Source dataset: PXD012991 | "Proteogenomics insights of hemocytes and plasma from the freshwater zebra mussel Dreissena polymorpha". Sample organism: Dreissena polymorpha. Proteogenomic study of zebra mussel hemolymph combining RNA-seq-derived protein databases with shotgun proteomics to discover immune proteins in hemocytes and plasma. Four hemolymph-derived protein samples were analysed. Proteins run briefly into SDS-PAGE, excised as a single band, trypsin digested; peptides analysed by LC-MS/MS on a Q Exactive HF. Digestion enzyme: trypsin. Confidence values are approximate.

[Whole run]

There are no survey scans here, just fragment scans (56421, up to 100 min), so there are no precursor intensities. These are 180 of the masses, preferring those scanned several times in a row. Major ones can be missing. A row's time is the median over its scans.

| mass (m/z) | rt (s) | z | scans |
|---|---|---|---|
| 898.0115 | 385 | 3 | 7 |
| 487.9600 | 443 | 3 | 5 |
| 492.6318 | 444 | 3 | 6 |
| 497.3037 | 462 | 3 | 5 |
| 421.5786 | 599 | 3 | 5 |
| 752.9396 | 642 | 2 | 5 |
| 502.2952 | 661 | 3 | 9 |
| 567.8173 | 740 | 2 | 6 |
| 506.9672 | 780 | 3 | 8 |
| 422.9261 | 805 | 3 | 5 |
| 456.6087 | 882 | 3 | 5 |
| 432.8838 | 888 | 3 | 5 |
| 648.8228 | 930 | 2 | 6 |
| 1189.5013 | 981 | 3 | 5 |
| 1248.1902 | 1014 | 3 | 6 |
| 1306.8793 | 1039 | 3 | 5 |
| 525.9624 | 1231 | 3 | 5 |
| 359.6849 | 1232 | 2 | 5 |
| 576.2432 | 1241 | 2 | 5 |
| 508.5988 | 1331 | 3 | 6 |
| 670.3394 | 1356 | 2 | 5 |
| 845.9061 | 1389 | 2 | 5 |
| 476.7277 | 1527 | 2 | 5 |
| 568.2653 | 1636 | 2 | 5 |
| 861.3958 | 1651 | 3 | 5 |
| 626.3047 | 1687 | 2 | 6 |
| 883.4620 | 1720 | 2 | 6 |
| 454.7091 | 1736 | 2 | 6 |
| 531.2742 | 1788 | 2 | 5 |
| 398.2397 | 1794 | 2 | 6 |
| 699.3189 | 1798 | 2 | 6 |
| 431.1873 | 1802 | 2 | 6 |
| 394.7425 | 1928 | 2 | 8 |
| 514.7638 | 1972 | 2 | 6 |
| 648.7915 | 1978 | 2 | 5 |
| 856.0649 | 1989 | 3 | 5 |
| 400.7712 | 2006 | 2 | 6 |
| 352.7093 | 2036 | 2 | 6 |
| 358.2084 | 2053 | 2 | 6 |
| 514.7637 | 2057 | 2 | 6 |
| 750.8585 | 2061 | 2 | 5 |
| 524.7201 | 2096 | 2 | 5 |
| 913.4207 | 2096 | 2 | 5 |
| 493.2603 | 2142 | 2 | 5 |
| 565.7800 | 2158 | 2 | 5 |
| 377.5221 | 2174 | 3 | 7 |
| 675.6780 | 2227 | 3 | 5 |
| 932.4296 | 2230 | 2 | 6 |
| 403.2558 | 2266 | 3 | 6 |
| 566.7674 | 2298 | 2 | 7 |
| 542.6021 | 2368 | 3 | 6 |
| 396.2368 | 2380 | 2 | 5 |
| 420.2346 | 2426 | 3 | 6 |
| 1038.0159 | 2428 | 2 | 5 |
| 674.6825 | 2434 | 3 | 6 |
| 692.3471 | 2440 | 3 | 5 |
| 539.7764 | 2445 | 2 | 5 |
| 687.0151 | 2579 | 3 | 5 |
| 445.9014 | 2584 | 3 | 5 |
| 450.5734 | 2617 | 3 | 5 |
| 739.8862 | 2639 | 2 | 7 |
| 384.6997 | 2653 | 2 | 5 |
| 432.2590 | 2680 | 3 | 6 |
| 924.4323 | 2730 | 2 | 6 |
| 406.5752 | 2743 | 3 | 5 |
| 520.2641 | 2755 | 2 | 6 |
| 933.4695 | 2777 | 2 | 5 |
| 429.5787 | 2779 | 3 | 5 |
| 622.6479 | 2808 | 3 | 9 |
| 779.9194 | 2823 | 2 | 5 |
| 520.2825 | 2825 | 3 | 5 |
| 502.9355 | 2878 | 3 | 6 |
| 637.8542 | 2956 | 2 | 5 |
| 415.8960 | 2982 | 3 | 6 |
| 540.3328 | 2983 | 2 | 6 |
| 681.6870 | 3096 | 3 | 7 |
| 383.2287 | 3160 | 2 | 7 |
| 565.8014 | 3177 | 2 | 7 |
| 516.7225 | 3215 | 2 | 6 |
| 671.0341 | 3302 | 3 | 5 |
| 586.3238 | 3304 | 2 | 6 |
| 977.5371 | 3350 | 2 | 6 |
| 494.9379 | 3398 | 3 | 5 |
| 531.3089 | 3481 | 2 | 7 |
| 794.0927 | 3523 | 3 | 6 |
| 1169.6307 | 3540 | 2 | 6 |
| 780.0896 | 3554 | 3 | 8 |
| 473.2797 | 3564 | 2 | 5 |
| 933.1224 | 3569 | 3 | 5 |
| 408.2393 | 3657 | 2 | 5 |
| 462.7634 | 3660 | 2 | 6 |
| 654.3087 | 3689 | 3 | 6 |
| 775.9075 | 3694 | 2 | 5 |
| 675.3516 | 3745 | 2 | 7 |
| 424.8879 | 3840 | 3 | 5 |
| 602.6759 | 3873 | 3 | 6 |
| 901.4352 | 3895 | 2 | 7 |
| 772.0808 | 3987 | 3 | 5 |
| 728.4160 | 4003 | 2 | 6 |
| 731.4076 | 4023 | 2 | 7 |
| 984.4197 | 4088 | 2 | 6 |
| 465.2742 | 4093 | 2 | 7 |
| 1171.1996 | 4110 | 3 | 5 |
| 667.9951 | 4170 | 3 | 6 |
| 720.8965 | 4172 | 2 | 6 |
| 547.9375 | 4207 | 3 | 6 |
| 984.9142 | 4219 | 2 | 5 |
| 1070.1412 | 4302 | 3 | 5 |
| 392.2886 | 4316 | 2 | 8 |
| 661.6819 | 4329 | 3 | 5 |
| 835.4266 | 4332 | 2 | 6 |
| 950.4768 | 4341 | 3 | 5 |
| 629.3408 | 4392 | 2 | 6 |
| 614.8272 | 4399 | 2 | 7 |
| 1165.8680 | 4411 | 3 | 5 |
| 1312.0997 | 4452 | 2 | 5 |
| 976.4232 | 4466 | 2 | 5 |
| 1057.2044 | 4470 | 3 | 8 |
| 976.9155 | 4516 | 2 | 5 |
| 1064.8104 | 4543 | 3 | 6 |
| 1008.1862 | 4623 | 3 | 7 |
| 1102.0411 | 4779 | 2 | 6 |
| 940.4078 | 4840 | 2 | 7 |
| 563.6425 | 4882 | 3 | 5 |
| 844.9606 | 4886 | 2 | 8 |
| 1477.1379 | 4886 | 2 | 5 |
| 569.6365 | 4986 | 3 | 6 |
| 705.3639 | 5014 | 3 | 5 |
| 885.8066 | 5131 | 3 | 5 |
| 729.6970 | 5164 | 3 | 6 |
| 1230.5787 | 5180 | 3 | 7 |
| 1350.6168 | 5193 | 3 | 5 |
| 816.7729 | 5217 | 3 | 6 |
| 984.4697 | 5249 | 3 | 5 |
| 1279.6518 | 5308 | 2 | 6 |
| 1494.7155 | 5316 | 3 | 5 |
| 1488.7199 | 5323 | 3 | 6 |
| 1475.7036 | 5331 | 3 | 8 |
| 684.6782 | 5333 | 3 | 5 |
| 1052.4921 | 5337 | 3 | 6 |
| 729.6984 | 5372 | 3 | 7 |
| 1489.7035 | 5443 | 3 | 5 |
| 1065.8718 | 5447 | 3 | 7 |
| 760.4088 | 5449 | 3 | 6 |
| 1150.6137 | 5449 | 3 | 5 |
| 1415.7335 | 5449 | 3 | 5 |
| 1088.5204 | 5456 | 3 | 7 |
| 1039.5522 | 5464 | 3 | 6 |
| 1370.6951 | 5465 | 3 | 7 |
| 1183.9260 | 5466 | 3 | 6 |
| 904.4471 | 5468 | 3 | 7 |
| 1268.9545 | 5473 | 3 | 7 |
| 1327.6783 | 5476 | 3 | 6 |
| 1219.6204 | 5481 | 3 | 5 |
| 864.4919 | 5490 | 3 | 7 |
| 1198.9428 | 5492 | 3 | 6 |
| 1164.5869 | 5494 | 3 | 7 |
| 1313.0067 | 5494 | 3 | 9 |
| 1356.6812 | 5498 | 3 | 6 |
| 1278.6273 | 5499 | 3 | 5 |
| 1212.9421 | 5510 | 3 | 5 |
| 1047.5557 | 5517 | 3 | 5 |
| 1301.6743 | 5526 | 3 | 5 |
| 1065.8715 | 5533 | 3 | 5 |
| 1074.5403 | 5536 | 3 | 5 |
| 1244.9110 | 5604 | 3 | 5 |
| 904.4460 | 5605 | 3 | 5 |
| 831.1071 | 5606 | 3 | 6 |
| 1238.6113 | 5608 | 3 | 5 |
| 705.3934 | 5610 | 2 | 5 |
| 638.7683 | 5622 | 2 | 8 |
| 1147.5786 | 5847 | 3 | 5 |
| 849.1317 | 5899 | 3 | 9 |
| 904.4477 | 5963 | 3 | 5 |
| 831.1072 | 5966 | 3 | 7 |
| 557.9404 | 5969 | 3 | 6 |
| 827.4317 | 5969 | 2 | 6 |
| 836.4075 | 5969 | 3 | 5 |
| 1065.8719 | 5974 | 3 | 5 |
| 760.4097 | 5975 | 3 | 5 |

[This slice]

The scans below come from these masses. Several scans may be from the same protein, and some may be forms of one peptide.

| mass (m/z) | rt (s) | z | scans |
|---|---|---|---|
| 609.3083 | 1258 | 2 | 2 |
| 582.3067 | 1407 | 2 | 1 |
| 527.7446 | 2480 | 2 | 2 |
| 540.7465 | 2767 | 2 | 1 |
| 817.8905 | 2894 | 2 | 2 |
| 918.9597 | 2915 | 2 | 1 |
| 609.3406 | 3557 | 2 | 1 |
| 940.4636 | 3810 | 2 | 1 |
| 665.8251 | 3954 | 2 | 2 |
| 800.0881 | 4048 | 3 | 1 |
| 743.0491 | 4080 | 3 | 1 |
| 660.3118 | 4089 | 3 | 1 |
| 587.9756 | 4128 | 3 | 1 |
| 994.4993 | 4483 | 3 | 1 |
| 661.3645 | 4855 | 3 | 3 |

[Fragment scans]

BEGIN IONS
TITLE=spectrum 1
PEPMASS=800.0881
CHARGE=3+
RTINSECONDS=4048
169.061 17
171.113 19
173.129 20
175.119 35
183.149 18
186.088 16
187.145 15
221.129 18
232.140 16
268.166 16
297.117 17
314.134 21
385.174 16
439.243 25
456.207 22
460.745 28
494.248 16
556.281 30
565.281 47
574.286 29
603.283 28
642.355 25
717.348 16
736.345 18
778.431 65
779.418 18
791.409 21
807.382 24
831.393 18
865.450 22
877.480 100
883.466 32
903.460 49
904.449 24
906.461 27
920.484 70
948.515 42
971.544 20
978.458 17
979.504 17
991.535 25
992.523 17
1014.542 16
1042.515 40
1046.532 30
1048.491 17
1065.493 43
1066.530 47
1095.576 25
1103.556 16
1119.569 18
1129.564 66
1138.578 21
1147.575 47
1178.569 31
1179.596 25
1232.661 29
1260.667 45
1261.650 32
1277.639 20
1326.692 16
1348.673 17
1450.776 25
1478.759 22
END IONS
Possible identities:
1) AATLREPGSYTLFAPTDAAFK[+43.0058]K [0.35]
2) none of these [0.65]
Marked peaks: 314.134 [int(PTD)], 385.174 [int(APTD)], 456.207 [int(PTDAA)], 460.745 [y8++], 565.281 [b11-H2O++], 574.286 [b11++], 642.355 [b6], 778.431 [b8-H2O], 779.418 [b8-NH3], 865.450 [b9-H2O], 883.466 [b9], 903.460 [y8-NH3], 920.484 [y8], 991.535 [y9], 1046.532 [b10], 1119.569 [y20-H2O++], 1129.564 [b11-H2O], 1138.578 [y10], 1147.575 [b11], 1232.661 [a12], 1260.667 [b12], 1450.776 [a14], 1478.759 [b14]

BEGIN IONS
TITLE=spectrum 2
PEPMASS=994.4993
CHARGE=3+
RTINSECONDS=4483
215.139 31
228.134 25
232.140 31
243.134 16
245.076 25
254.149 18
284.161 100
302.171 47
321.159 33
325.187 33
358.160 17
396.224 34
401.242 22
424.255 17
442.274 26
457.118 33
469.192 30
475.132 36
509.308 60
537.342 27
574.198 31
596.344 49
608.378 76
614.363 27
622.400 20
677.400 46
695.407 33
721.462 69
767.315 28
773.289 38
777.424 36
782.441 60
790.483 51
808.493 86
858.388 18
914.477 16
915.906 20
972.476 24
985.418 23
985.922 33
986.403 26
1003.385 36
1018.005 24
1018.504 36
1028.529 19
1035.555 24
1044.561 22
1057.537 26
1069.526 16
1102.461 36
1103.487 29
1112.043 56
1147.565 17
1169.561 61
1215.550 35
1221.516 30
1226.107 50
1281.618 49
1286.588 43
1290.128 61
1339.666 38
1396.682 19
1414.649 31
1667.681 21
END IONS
Possible identities:
1) STIVQIDSTPFRQWYENHYATPLGR isolated at M+2 [0.99]
Marked peaks: 232.140 [y2], 284.161 [b3-H2O], 302.171 [b3], 401.242 [b4], 442.274 [y4], 596.344 [y6-H2O], 614.363 [y6], 777.424 [y7], 914.477 [y8], 1018.005 [y16++], 1018.504 [y16++ iso1], 1028.529 [y9], 1112.043 [y18++], 1169.561 [y19++], 1226.107 [y20++], 1281.618 [y21-NH3++], 1290.128 [y21++], 1339.666 [y22++]

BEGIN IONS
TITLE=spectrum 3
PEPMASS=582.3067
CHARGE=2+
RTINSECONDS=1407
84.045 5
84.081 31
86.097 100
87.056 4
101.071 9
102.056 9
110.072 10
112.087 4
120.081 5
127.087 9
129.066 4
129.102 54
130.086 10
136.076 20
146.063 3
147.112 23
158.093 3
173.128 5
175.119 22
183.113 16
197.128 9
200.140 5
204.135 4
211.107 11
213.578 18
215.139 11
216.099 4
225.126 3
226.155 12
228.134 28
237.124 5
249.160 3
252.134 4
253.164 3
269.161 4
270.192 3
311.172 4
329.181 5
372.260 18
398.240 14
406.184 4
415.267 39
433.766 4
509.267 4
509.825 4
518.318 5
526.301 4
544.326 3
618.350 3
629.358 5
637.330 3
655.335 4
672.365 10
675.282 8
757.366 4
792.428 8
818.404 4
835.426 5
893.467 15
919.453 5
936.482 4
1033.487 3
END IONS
Possible identities:
1) INTYEQPK[+43.0058]K [0.85]
2) none of these [0.15]
Marked peaks: 84.045 [immonium E-H2O], 84.081 [immonium K-NH3], 86.097 [immonium L/I], 87.056 [immonium N], 101.071 [immonium Q], 102.056 [immonium E], 129.102 [y1-H2O], 130.086 [y1-NH3], 136.076 [immonium Y], 147.112 [y1], 200.140 [a2], 211.107 [b2-NH3], 216.099 [int(NT)], 228.134 [b2], 269.161 [int(PK[+43.0058])], 311.172 [b3-H2O], 329.181 [b3], 398.240 [y3-NH3], 415.267 [y3], 526.301 [y4-NH3], 655.335 [y5-NH3], 672.365 [y5], 818.404 [y6-NH3], 835.426 [y6], 919.453 [y7-NH3], 936.482 [y7], 1033.487 [y8-NH3]

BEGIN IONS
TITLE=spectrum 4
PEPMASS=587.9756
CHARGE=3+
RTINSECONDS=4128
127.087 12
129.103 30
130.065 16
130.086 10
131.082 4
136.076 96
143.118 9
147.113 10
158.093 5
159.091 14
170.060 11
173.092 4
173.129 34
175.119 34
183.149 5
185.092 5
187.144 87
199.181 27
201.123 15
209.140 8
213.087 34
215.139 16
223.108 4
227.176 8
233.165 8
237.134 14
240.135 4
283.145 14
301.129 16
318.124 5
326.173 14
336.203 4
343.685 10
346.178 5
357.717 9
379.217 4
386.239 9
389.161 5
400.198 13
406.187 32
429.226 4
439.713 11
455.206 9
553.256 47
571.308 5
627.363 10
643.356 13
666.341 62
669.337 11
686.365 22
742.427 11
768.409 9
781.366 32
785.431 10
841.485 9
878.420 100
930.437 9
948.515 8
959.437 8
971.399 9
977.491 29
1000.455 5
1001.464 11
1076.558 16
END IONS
Possible identities:
1) TLK[+43.0058]YHVVPDLFAC[+57.0215]R [0.85]
2) [+43.0058]-TLKYHVVPDLFAC[+57.0215]R [0.05]
The doubt is over which residue is modified.
Marked peaks (top candidate): 136.076 [immonium Y], 158.093 [y1-NH3], 175.119 [y1], 185.092 [int(PD-CO)], 187.144 [a2], 209.140 [int(HV-CO)], 213.087 [int(PD)], 215.139 [b2], 237.134 [int(HV)], 301.129 [int(YH)], 318.124 [y2-NH3], 326.173 [int(PDL)], 336.203 [int(HVV)], 343.685 [b5++], 386.239 [b3], 389.161 [y3-NH3], 400.198 [int(YHV)], 406.187 [y3], 439.713 [y7++], 553.256 [y4], 666.341 [y5], 669.337 [b5-NH3], 686.365 [b5], 768.409 [b6-NH3], 781.366 [y6], 785.431 [b6], 878.420 [y7], 977.491 [y8], 1076.558 [y9]

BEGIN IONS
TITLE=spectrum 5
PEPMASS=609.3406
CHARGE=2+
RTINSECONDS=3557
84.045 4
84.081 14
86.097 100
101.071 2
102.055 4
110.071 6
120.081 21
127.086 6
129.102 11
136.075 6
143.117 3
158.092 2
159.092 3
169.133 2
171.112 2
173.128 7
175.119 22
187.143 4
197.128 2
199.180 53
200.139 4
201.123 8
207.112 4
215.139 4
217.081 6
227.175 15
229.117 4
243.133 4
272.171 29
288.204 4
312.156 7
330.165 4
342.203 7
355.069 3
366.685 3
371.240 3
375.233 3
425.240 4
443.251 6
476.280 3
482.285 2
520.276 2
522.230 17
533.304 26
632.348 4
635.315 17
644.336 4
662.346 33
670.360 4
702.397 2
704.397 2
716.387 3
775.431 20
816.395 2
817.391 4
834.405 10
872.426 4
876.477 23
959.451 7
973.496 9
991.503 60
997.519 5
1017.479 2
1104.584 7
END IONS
Possible identities:
1) LLDTLEGTSLR [0.99]
Marked peaks: 84.045 [immonium E-H2O], 86.097 [immonium L/I], 102.055 [immonium E], 158.092 [y1-NH3], 173.128 [int(SL-CO)], 175.119 [y1], 187.143 [int(TL-CO)], 197.128 [int(TL-H2O)], 199.180 [a2], 201.123 [int(SL)], 215.139 [int(TL)], 217.081 [int(DT)], 227.175 [b2], 229.117 [int(LD)], 243.133 [int(LE)], 288.204 [y2], 312.156 [int(LDT-H2O)], 330.165 [int(LDT)], 342.203 [b3], 375.233 [y3], 425.240 [b4-H2O], 443.251 [b4], 476.280 [y4], 533.304 [y5], 644.336 [y6-H2O], 662.346 [y6], 775.431 [y7], 876.477 [y8], 973.496 [y9-H2O], 991.503 [y9], 1104.584 [y10]

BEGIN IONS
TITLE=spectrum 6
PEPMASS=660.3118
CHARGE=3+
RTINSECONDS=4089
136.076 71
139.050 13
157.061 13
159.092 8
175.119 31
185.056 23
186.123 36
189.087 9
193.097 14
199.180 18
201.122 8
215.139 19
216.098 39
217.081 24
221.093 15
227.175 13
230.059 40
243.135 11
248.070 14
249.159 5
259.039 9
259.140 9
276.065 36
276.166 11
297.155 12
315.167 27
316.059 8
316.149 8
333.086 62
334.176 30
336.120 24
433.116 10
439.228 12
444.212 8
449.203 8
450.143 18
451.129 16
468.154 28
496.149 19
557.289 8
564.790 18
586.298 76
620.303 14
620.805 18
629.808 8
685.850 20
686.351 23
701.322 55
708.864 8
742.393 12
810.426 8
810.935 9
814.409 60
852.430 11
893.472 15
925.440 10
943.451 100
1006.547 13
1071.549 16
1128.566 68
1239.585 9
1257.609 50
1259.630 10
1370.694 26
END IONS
Possible identities:
1) C[+57.0215]DGYILEGKELDFYTR [0.99]
Marked peaks: 136.076 [immonium Y], 175.119 [y1], 186.123 [int(GK)], 193.097 [int(GY-CO)], 199.180 [int(IL-CO)], 215.139 [int(LE-CO)], 221.093 [int(GY)], 227.175 [int(IL)], 243.135 [int(LE)], 248.070 [a2], 259.140 [y2-NH3], 276.065 [b2], 276.166 [y2], 297.155 [int(EGK-H2O)], 315.167 [int(EGK)], 333.086 [b3], 334.176 [int(GYI)], 336.120 [int(DGY)], 439.228 [y3], 444.212 [int(EGKE)], 449.203 [int(DGYI)], 468.154 [a4], 496.149 [b4], 564.790 [y9++], 586.298 [y4], 620.303 [y10-H2O++], 620.805 [y10-H2O++ iso1], 685.850 [y11++], 686.351 [y11++ iso1], 701.322 [y5], 742.393 [y12++], 814.409 [y6], 852.430 [y14++], 925.440 [y7-H2O], 943.451 [y7], 1071.549 [y8], 1128.566 [y9], 1257.609 [y10], 1370.694 [y11]

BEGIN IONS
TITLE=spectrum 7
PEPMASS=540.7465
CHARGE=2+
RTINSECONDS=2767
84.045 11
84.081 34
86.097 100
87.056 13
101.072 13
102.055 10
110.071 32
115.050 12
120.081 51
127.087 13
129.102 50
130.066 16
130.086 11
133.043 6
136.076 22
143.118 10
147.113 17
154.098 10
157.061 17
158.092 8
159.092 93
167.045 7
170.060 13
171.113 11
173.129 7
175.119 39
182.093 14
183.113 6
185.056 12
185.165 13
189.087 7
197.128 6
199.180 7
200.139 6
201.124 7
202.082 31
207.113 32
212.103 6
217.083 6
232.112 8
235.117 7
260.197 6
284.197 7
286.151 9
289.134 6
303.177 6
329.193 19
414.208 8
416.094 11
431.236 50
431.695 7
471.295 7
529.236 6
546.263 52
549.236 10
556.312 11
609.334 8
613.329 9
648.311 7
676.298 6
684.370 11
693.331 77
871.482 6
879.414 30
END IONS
Possible identities:
1) SNWFDQQR [0.99]
Marked peaks: 84.045 [immonium Q-NH3], 87.056 [immonium N], 101.072 [immonium Q], 120.081 [immonium F], 158.092 [y1-NH3], 159.092 [immonium W], 175.119 [y1], 185.056 [b2-NH3], 202.082 [b2], 286.151 [y2-NH3], 303.177 [y2], 414.208 [y3-NH3], 431.236 [y3], 431.695 [y6-NH3++], 529.236 [y4-NH3], 546.263 [y4], 676.298 [y5-NH3], 693.331 [y5], 879.414 [y6]

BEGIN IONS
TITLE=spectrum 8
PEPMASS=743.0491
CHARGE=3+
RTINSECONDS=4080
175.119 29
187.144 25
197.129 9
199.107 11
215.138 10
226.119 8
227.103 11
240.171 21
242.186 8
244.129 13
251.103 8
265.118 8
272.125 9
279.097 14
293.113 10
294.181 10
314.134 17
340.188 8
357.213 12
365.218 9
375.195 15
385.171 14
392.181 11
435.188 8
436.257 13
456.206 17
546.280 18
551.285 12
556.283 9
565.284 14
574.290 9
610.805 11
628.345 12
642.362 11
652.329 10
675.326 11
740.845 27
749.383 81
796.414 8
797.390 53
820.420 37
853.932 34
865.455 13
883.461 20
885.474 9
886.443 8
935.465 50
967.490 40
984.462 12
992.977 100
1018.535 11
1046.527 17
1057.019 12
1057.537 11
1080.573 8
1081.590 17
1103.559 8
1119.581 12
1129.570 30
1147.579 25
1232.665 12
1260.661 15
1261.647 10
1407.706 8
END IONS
Possible identities:
1) AATLREPGSYTLFAPTDAAFK [0.99]
Marked peaks: 226.119 [b3-H2O], 244.129 [b3], 294.181 [y2], 314.134 [int(PTD)], 357.213 [b4], 365.218 [y3], 375.195 [y7++], 385.171 [int(APTD)], 436.257 [y4], 456.206 [int(PTDAA)], 551.285 [y5], 565.284 [b11-H2O++], 574.290 [b11++], 642.362 [b6], 652.329 [y6], 749.383 [y7], 820.420 [y8], 865.455 [b9-H2O], 883.461 [b9], 967.490 [y9], 1018.535 [a10], 1046.527 [b10], 1080.573 [y10], 1119.581 [a11], 1129.570 [b11-H2O], 1147.579 [b11], 1232.665 [a12], 1260.661 [b12]

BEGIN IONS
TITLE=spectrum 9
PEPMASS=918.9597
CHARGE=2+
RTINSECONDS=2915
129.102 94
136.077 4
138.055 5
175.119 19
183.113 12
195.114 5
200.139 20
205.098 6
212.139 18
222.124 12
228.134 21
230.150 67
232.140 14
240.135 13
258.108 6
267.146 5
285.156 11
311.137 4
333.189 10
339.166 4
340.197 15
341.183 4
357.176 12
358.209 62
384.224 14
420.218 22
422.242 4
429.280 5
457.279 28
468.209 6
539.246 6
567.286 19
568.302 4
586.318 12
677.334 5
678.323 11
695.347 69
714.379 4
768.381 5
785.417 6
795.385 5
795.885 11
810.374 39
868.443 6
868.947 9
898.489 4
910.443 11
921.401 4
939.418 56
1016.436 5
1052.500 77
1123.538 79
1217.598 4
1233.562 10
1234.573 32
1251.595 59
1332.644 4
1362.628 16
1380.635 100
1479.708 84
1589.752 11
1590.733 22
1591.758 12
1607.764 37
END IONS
Possible identities:
1) TKQVEQALEDQFSTGR [0.99]
Marked peaks: 175.119 [y1], 200.139 [int(QV-CO)], 212.139 [b2-H2O], 228.134 [int(QV)], 230.150 [b2], 232.140 [y2], 258.108 [int(EQ)], 333.189 [y3], 339.166 [int(QVE-H2O)], 340.197 [b3-H2O], 341.183 [b3-NH3], 357.176 [int(QVE)], 358.209 [b3], 420.218 [y4], 429.280 [a4], 457.279 [b4], 567.286 [y5], 568.302 [b5-H2O], 586.318 [b5], 677.334 [y6-H2O], 678.323 [y6-NH3], 695.347 [y6], 714.379 [b6], 768.381 [b7-NH3], 785.417 [b7], 795.385 [y14-H2O++], 810.374 [y7], 868.443 [y15++], 868.947 [y15++ iso1], 898.489 [b8], 910.443 [parent-NH3++], 921.401 [y8-H2O], 939.418 [y8], 1052.500 [y9], 1123.538 [y10], 1234.573 [y11-NH3], 1251.595 [y11], 1362.628 [y12-H2O], 1380.635 [y12], 1479.708 [y13], 1589.752 [y14-H2O], 1590.733 [y14-NH3], 1607.764 [y14]

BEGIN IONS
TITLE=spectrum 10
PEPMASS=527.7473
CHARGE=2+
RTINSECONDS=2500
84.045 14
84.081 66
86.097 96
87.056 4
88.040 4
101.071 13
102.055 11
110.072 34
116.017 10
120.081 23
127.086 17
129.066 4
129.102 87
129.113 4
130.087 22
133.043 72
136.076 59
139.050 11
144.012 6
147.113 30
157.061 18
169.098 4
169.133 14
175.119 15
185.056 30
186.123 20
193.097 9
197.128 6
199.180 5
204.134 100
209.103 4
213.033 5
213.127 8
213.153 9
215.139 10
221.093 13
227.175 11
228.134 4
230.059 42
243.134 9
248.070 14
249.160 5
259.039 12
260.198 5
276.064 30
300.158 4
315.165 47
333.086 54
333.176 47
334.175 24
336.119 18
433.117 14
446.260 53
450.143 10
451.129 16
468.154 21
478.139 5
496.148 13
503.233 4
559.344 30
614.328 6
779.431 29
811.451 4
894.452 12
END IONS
Compared with scan 6, the neutral mass is about 924.43 Da lighter. The peaks in common include that scan's b2, b3 and b4. Moved by the same mass: scan 6's y8 to 147.113 (y1 here), y9 to 204.134 (y2 here), y10 to 333.176 (y3 here), y11 to 446.260 (y4 here).
Possible identities:
1) C[+57.0215]DGYILEGK [0.99]
Marked peaks: 84.045 [immonium E-H2O], 84.081 [immonium K-NH3], 86.097 [immonium L/I], 88.040 [immonium D], 102.055 [immonium E], 129.102 [y1-H2O], 130.087 [y1-NH3], 133.043 [a1], 136.076 [immonium Y], 147.113 [y1], 186.123 [y2-H2O], 193.097 [int(GY-CO)], 199.180 [int(IL-CO)], 204.134 [y2], 215.139 [int(LE-CO)], 221.093 [int(GY)], 227.175 [int(IL)], 243.134 [int(LE)], 248.070 [a2], 276.064 [b2], 315.165 [y3-H2O], 333.086 [b3], 333.176 [y3], 334.175 [int(GYI)], 336.119 [int(DGY)], 446.260 [y4], 468.154 [a4], 478.139 [b4-H2O], 496.148 [b4], 559.344 [y5], 779.431 [y7], 894.452 [y8]

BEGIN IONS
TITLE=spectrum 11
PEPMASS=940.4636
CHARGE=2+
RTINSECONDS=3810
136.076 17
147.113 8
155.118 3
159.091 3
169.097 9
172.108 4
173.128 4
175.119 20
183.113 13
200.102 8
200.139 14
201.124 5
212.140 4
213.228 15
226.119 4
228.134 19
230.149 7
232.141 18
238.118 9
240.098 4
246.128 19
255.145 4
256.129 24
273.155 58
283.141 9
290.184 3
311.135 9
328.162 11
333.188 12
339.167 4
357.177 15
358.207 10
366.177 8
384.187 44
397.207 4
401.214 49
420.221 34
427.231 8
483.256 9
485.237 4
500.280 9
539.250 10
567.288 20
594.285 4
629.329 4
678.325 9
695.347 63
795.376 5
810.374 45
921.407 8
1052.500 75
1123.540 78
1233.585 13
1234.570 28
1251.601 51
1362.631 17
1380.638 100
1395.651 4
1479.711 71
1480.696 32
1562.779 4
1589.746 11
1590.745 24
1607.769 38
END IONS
Compared with scan 9, the neutral mass is about 43.01 Da heavier. The peaks in common include scan 9's y6, y7, y9, y10, y11, y12, y13 and y14. Moved by the same mass: scan 9's b2 to 273.155, b3 to 401.214, b4 to 500.280, b5 to 629.329.
Possible identities:
1) TK[+43.0058]QVEQALEDQFSTGR [0.90]
Marked peaks: 172.108 [int(QA-CO)], 175.119 [y1], 200.102 [int(QA)], 200.139 [int(QV-CO)], 228.134 [int(QV)], 232.141 [y2], 255.145 [b2-H2O], 256.129 [b2-NH3], 273.155 [b2], 333.188 [y3], 339.167 [int(QVE-H2O)], 357.177 [int(QVE)], 384.187 [b3-NH3], 401.214 [b3], 420.221 [y4], 483.256 [b4-NH3], 485.237 [int(QVEQ)], 500.280 [b4], 567.288 [y5], 629.329 [b5], 678.325 [y6-NH3], 695.347 [y6], 795.376 [y14-H2O++], 810.374 [y7], 921.407 [y8-H2O], 1052.500 [y9], 1123.540 [y10], 1233.585 [y11-H2O], 1234.570 [y11-NH3], 1251.601 [y11], 1362.631 [y12-H2O], 1380.638 [y12], 1479.711 [y13], 1589.746 [y14-H2O], 1590.745 [y14-NH3], 1607.769 [y14]

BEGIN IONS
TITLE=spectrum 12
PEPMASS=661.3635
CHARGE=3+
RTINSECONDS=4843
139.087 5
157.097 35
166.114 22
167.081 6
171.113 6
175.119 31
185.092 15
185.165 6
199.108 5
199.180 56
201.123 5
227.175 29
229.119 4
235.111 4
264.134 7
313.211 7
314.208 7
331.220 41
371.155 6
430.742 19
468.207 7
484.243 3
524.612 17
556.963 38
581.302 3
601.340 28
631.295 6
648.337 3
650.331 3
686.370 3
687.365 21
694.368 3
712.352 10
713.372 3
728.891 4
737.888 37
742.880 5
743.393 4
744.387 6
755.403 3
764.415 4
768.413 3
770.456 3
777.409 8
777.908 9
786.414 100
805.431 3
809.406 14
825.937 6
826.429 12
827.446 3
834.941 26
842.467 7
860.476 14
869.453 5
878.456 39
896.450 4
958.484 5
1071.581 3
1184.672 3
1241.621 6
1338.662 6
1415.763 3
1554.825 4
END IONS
Possible identities:
1) LLSPPTGDLLDVLAMDRR [0.99]
Marked peaks: 157.097 [int(SP-CO)], 166.114 [y2++], 167.081 [int(SP-H2O)], 171.113 [int(PT-CO)], 175.119 [y1], 185.092 [int(SP)], 199.108 [int(PT)], 199.180 [a2], 201.123 [int(LS)], 227.175 [b2], 229.119 [int(DL)], 313.211 [y2-H2O], 314.208 [b3], 331.220 [y2], 371.155 [int(PTGD)], 430.742 [y7++], 468.207 [int(PPTGD)], 484.243 [int(PTGDL)], 556.963 [y15+++], 601.340 [y10++], 631.295 [y5-NH3], 687.365 [y12++], 737.888 [y13++], 743.393 [y6-H2O], 744.387 [y6-NH3], 777.409 [y14-H2O++], 777.908 [y14-NH3++], 786.414 [y14++], 825.937 [y15-H2O++], 826.429 [y15-NH3++], 834.941 [y15++], 842.467 [y7-H2O], 860.476 [y7], 869.453 [y16-H2O++], 878.456 [y16++], 958.484 [y8-NH3]

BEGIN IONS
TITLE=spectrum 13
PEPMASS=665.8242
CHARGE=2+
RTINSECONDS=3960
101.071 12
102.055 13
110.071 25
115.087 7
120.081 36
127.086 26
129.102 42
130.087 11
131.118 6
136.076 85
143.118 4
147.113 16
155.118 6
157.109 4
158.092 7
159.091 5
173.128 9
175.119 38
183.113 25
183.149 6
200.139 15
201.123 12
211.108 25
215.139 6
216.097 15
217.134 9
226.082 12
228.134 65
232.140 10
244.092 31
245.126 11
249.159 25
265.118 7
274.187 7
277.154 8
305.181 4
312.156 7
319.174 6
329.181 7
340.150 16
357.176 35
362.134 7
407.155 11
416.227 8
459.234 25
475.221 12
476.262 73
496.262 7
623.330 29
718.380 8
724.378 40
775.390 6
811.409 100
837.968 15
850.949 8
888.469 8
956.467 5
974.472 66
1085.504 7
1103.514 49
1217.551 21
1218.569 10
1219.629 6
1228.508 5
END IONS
Possible identities:
1) INEYSTFPFGR [0.99]
Marked peaks: 102.055 [immonium E], 120.081 [immonium F], 136.076 [immonium Y], 157.109 [y1-H2O], 158.092 [y1-NH3], 175.119 [y1], 200.139 [a2], 211.108 [b2-NH3], 216.097 [int(NE-CO)], 217.134 [int(FP-CO)], 226.082 [int(NE-H2O)], 228.134 [b2], 232.140 [y2], 244.092 [int(NE)], 245.126 [int(FP)], 329.181 [a3], 340.150 [b3-NH3], 357.176 [b3], 407.155 [int(NEY)], 459.234 [y4-NH3], 476.262 [y4], 623.330 [y5], 724.378 [y6], 811.409 [y7], 956.467 [y8-H2O], 974.472 [y8], 1085.504 [y9-H2O], 1103.514 [y9], 1217.551 [y10]

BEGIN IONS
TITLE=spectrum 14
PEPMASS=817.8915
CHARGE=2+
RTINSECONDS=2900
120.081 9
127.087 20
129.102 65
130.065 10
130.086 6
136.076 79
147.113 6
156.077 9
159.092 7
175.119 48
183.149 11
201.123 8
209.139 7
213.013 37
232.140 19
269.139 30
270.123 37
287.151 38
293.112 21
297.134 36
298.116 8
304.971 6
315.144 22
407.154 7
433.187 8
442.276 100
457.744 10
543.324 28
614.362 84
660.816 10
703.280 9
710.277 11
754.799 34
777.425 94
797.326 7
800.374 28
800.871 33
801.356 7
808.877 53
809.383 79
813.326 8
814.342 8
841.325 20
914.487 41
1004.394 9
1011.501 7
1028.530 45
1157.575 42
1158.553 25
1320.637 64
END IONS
Possible identities:
1) QWYENHYATPLGR [0.99]
Marked peaks: 136.076 [immonium Y], 159.092 [immonium W], 175.119 [y1], 232.140 [y2], 287.151 [a2], 293.112 [int(YE)], 297.134 [b2-H2O], 298.116 [b2-NH3], 315.144 [b2], 407.154 [int(YEN)], 442.276 [y4], 457.744 [y8++], 543.324 [y5], 614.362 [y6], 660.816 [y11++], 703.280 [b5-H2O], 777.425 [y7], 808.877 [parent-H2O++], 809.383 [parent-NH3++], 841.325 [b6-NH3], 914.487 [y8], 1004.394 [b7-NH3], 1011.501 [y9-NH3], 1028.530 [y9], 1157.575 [y10], 1320.637 [y11]

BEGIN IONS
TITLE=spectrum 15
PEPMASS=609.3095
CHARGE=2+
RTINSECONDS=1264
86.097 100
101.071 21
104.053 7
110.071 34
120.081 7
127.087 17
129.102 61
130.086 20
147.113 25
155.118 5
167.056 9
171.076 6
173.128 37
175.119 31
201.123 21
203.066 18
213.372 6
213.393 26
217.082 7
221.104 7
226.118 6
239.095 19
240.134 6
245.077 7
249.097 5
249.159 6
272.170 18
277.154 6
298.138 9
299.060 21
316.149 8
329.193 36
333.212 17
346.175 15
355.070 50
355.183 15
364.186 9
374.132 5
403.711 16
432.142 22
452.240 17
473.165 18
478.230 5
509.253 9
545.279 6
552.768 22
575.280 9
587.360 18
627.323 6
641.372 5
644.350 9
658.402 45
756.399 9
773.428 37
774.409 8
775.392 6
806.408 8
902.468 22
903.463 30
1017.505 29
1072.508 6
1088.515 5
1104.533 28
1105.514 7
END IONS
Possible identities:
1) LSDEDAGRLNK [0.99]
Marked peaks: 86.097 [immonium L/I], 129.102 [y1-H2O], 130.086 [y1-NH3], 147.113 [y1], 173.128 [a2], 201.123 [b2], 298.138 [b3-H2O], 316.149 [b3], 509.253 [y9++], 552.768 [y10++], 587.360 [y5], 641.372 [y6-NH3], 658.402 [y6], 756.399 [y7-NH3], 773.428 [y7], 902.468 [y8], 1017.505 [y9], 1104.533 [y10]

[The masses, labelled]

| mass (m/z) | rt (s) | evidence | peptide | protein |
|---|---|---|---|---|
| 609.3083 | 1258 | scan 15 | LSDEDAGRLNK | 40S ribosomal protein S8 (A0A9D4FUT1) |
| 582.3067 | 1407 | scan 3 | INTYEQPK[+43.0058]K | FAS1 domain-containing protein (A0A9D3YET0) |
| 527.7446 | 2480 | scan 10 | C[+57.0215]DGYILEGK | 40S ribosomal protein S8 (A0A9D4FUT1) |
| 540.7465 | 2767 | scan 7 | SNWFDQQR | FAS1 domain-containing protein (A0A9D3YET0) |
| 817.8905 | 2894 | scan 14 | QWYENHYATPLGR | 40S ribosomal protein S8 (A0A9D4FUT1) |
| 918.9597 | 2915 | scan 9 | TKQVEQALEDQFSTGR | 40S ribosomal protein S8 (A0A9D4FUT1) |
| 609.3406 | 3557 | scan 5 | LLDTLEGTSLR | FAS1 domain-containing protein (A0A9D3YET0) |
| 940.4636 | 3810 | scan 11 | TK[+43.0058]QVEQALEDQFSTGR | 40S ribosomal protein S8 (A0A9D4FUT1) |
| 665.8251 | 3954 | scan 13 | INEYSTFPFGR | FAS1 domain-containing protein (A0A9D3YET0) |
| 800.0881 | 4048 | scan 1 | AATLREPGSYTLFAPTDAAFK[+43.0058]K (only a guess) | FAS1 domain-containing protein (A0A9D3YET0), if the peptide is right |
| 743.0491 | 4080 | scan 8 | AATLREPGSYTLFAPTDAAFK | FAS1 domain-containing protein (A0A9D3YET0) |
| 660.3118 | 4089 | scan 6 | C[+57.0215]DGYILEGKELDFYTR | 40S ribosomal protein S8 (A0A9D4FUT1) |
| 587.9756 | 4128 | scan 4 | TLK[+43.0058]YHVVPDLFAC[+57.0215]R (site uncertain) | FAS1 domain-containing protein (A0A9D3YET0) |
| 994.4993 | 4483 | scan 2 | STIVQIDSTPFRQWYENHYATPLGR isolated at M+2 | 40S ribosomal protein S8 (A0A9D4FUT1) |
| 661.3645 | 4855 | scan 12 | LLSPPTGDLLDVLAMDRR | FAS1 domain-containing protein (A0A9D3YET0) |

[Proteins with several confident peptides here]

- Scans 2, 6, 9, 10, 11, 14 and 15: 6 peptides of 40S ribosomal protein S8 (DPMN_156012, A0A9D4FUT1). These scans cover residues 62-86, 92-102, 118-133 and 148-163 of its 171 residues.
- Scans 3, 4, 5, 7, 8, 12 and 13: 7 peptides of FAS1 domain-containing protein (DPMN_084567, A0A9D3YET0). These scans cover residues 321-329, 387-407, 561-574, 581-602, 631-648 and 720-727 of its 794 residues. Scan 1 may belong here too.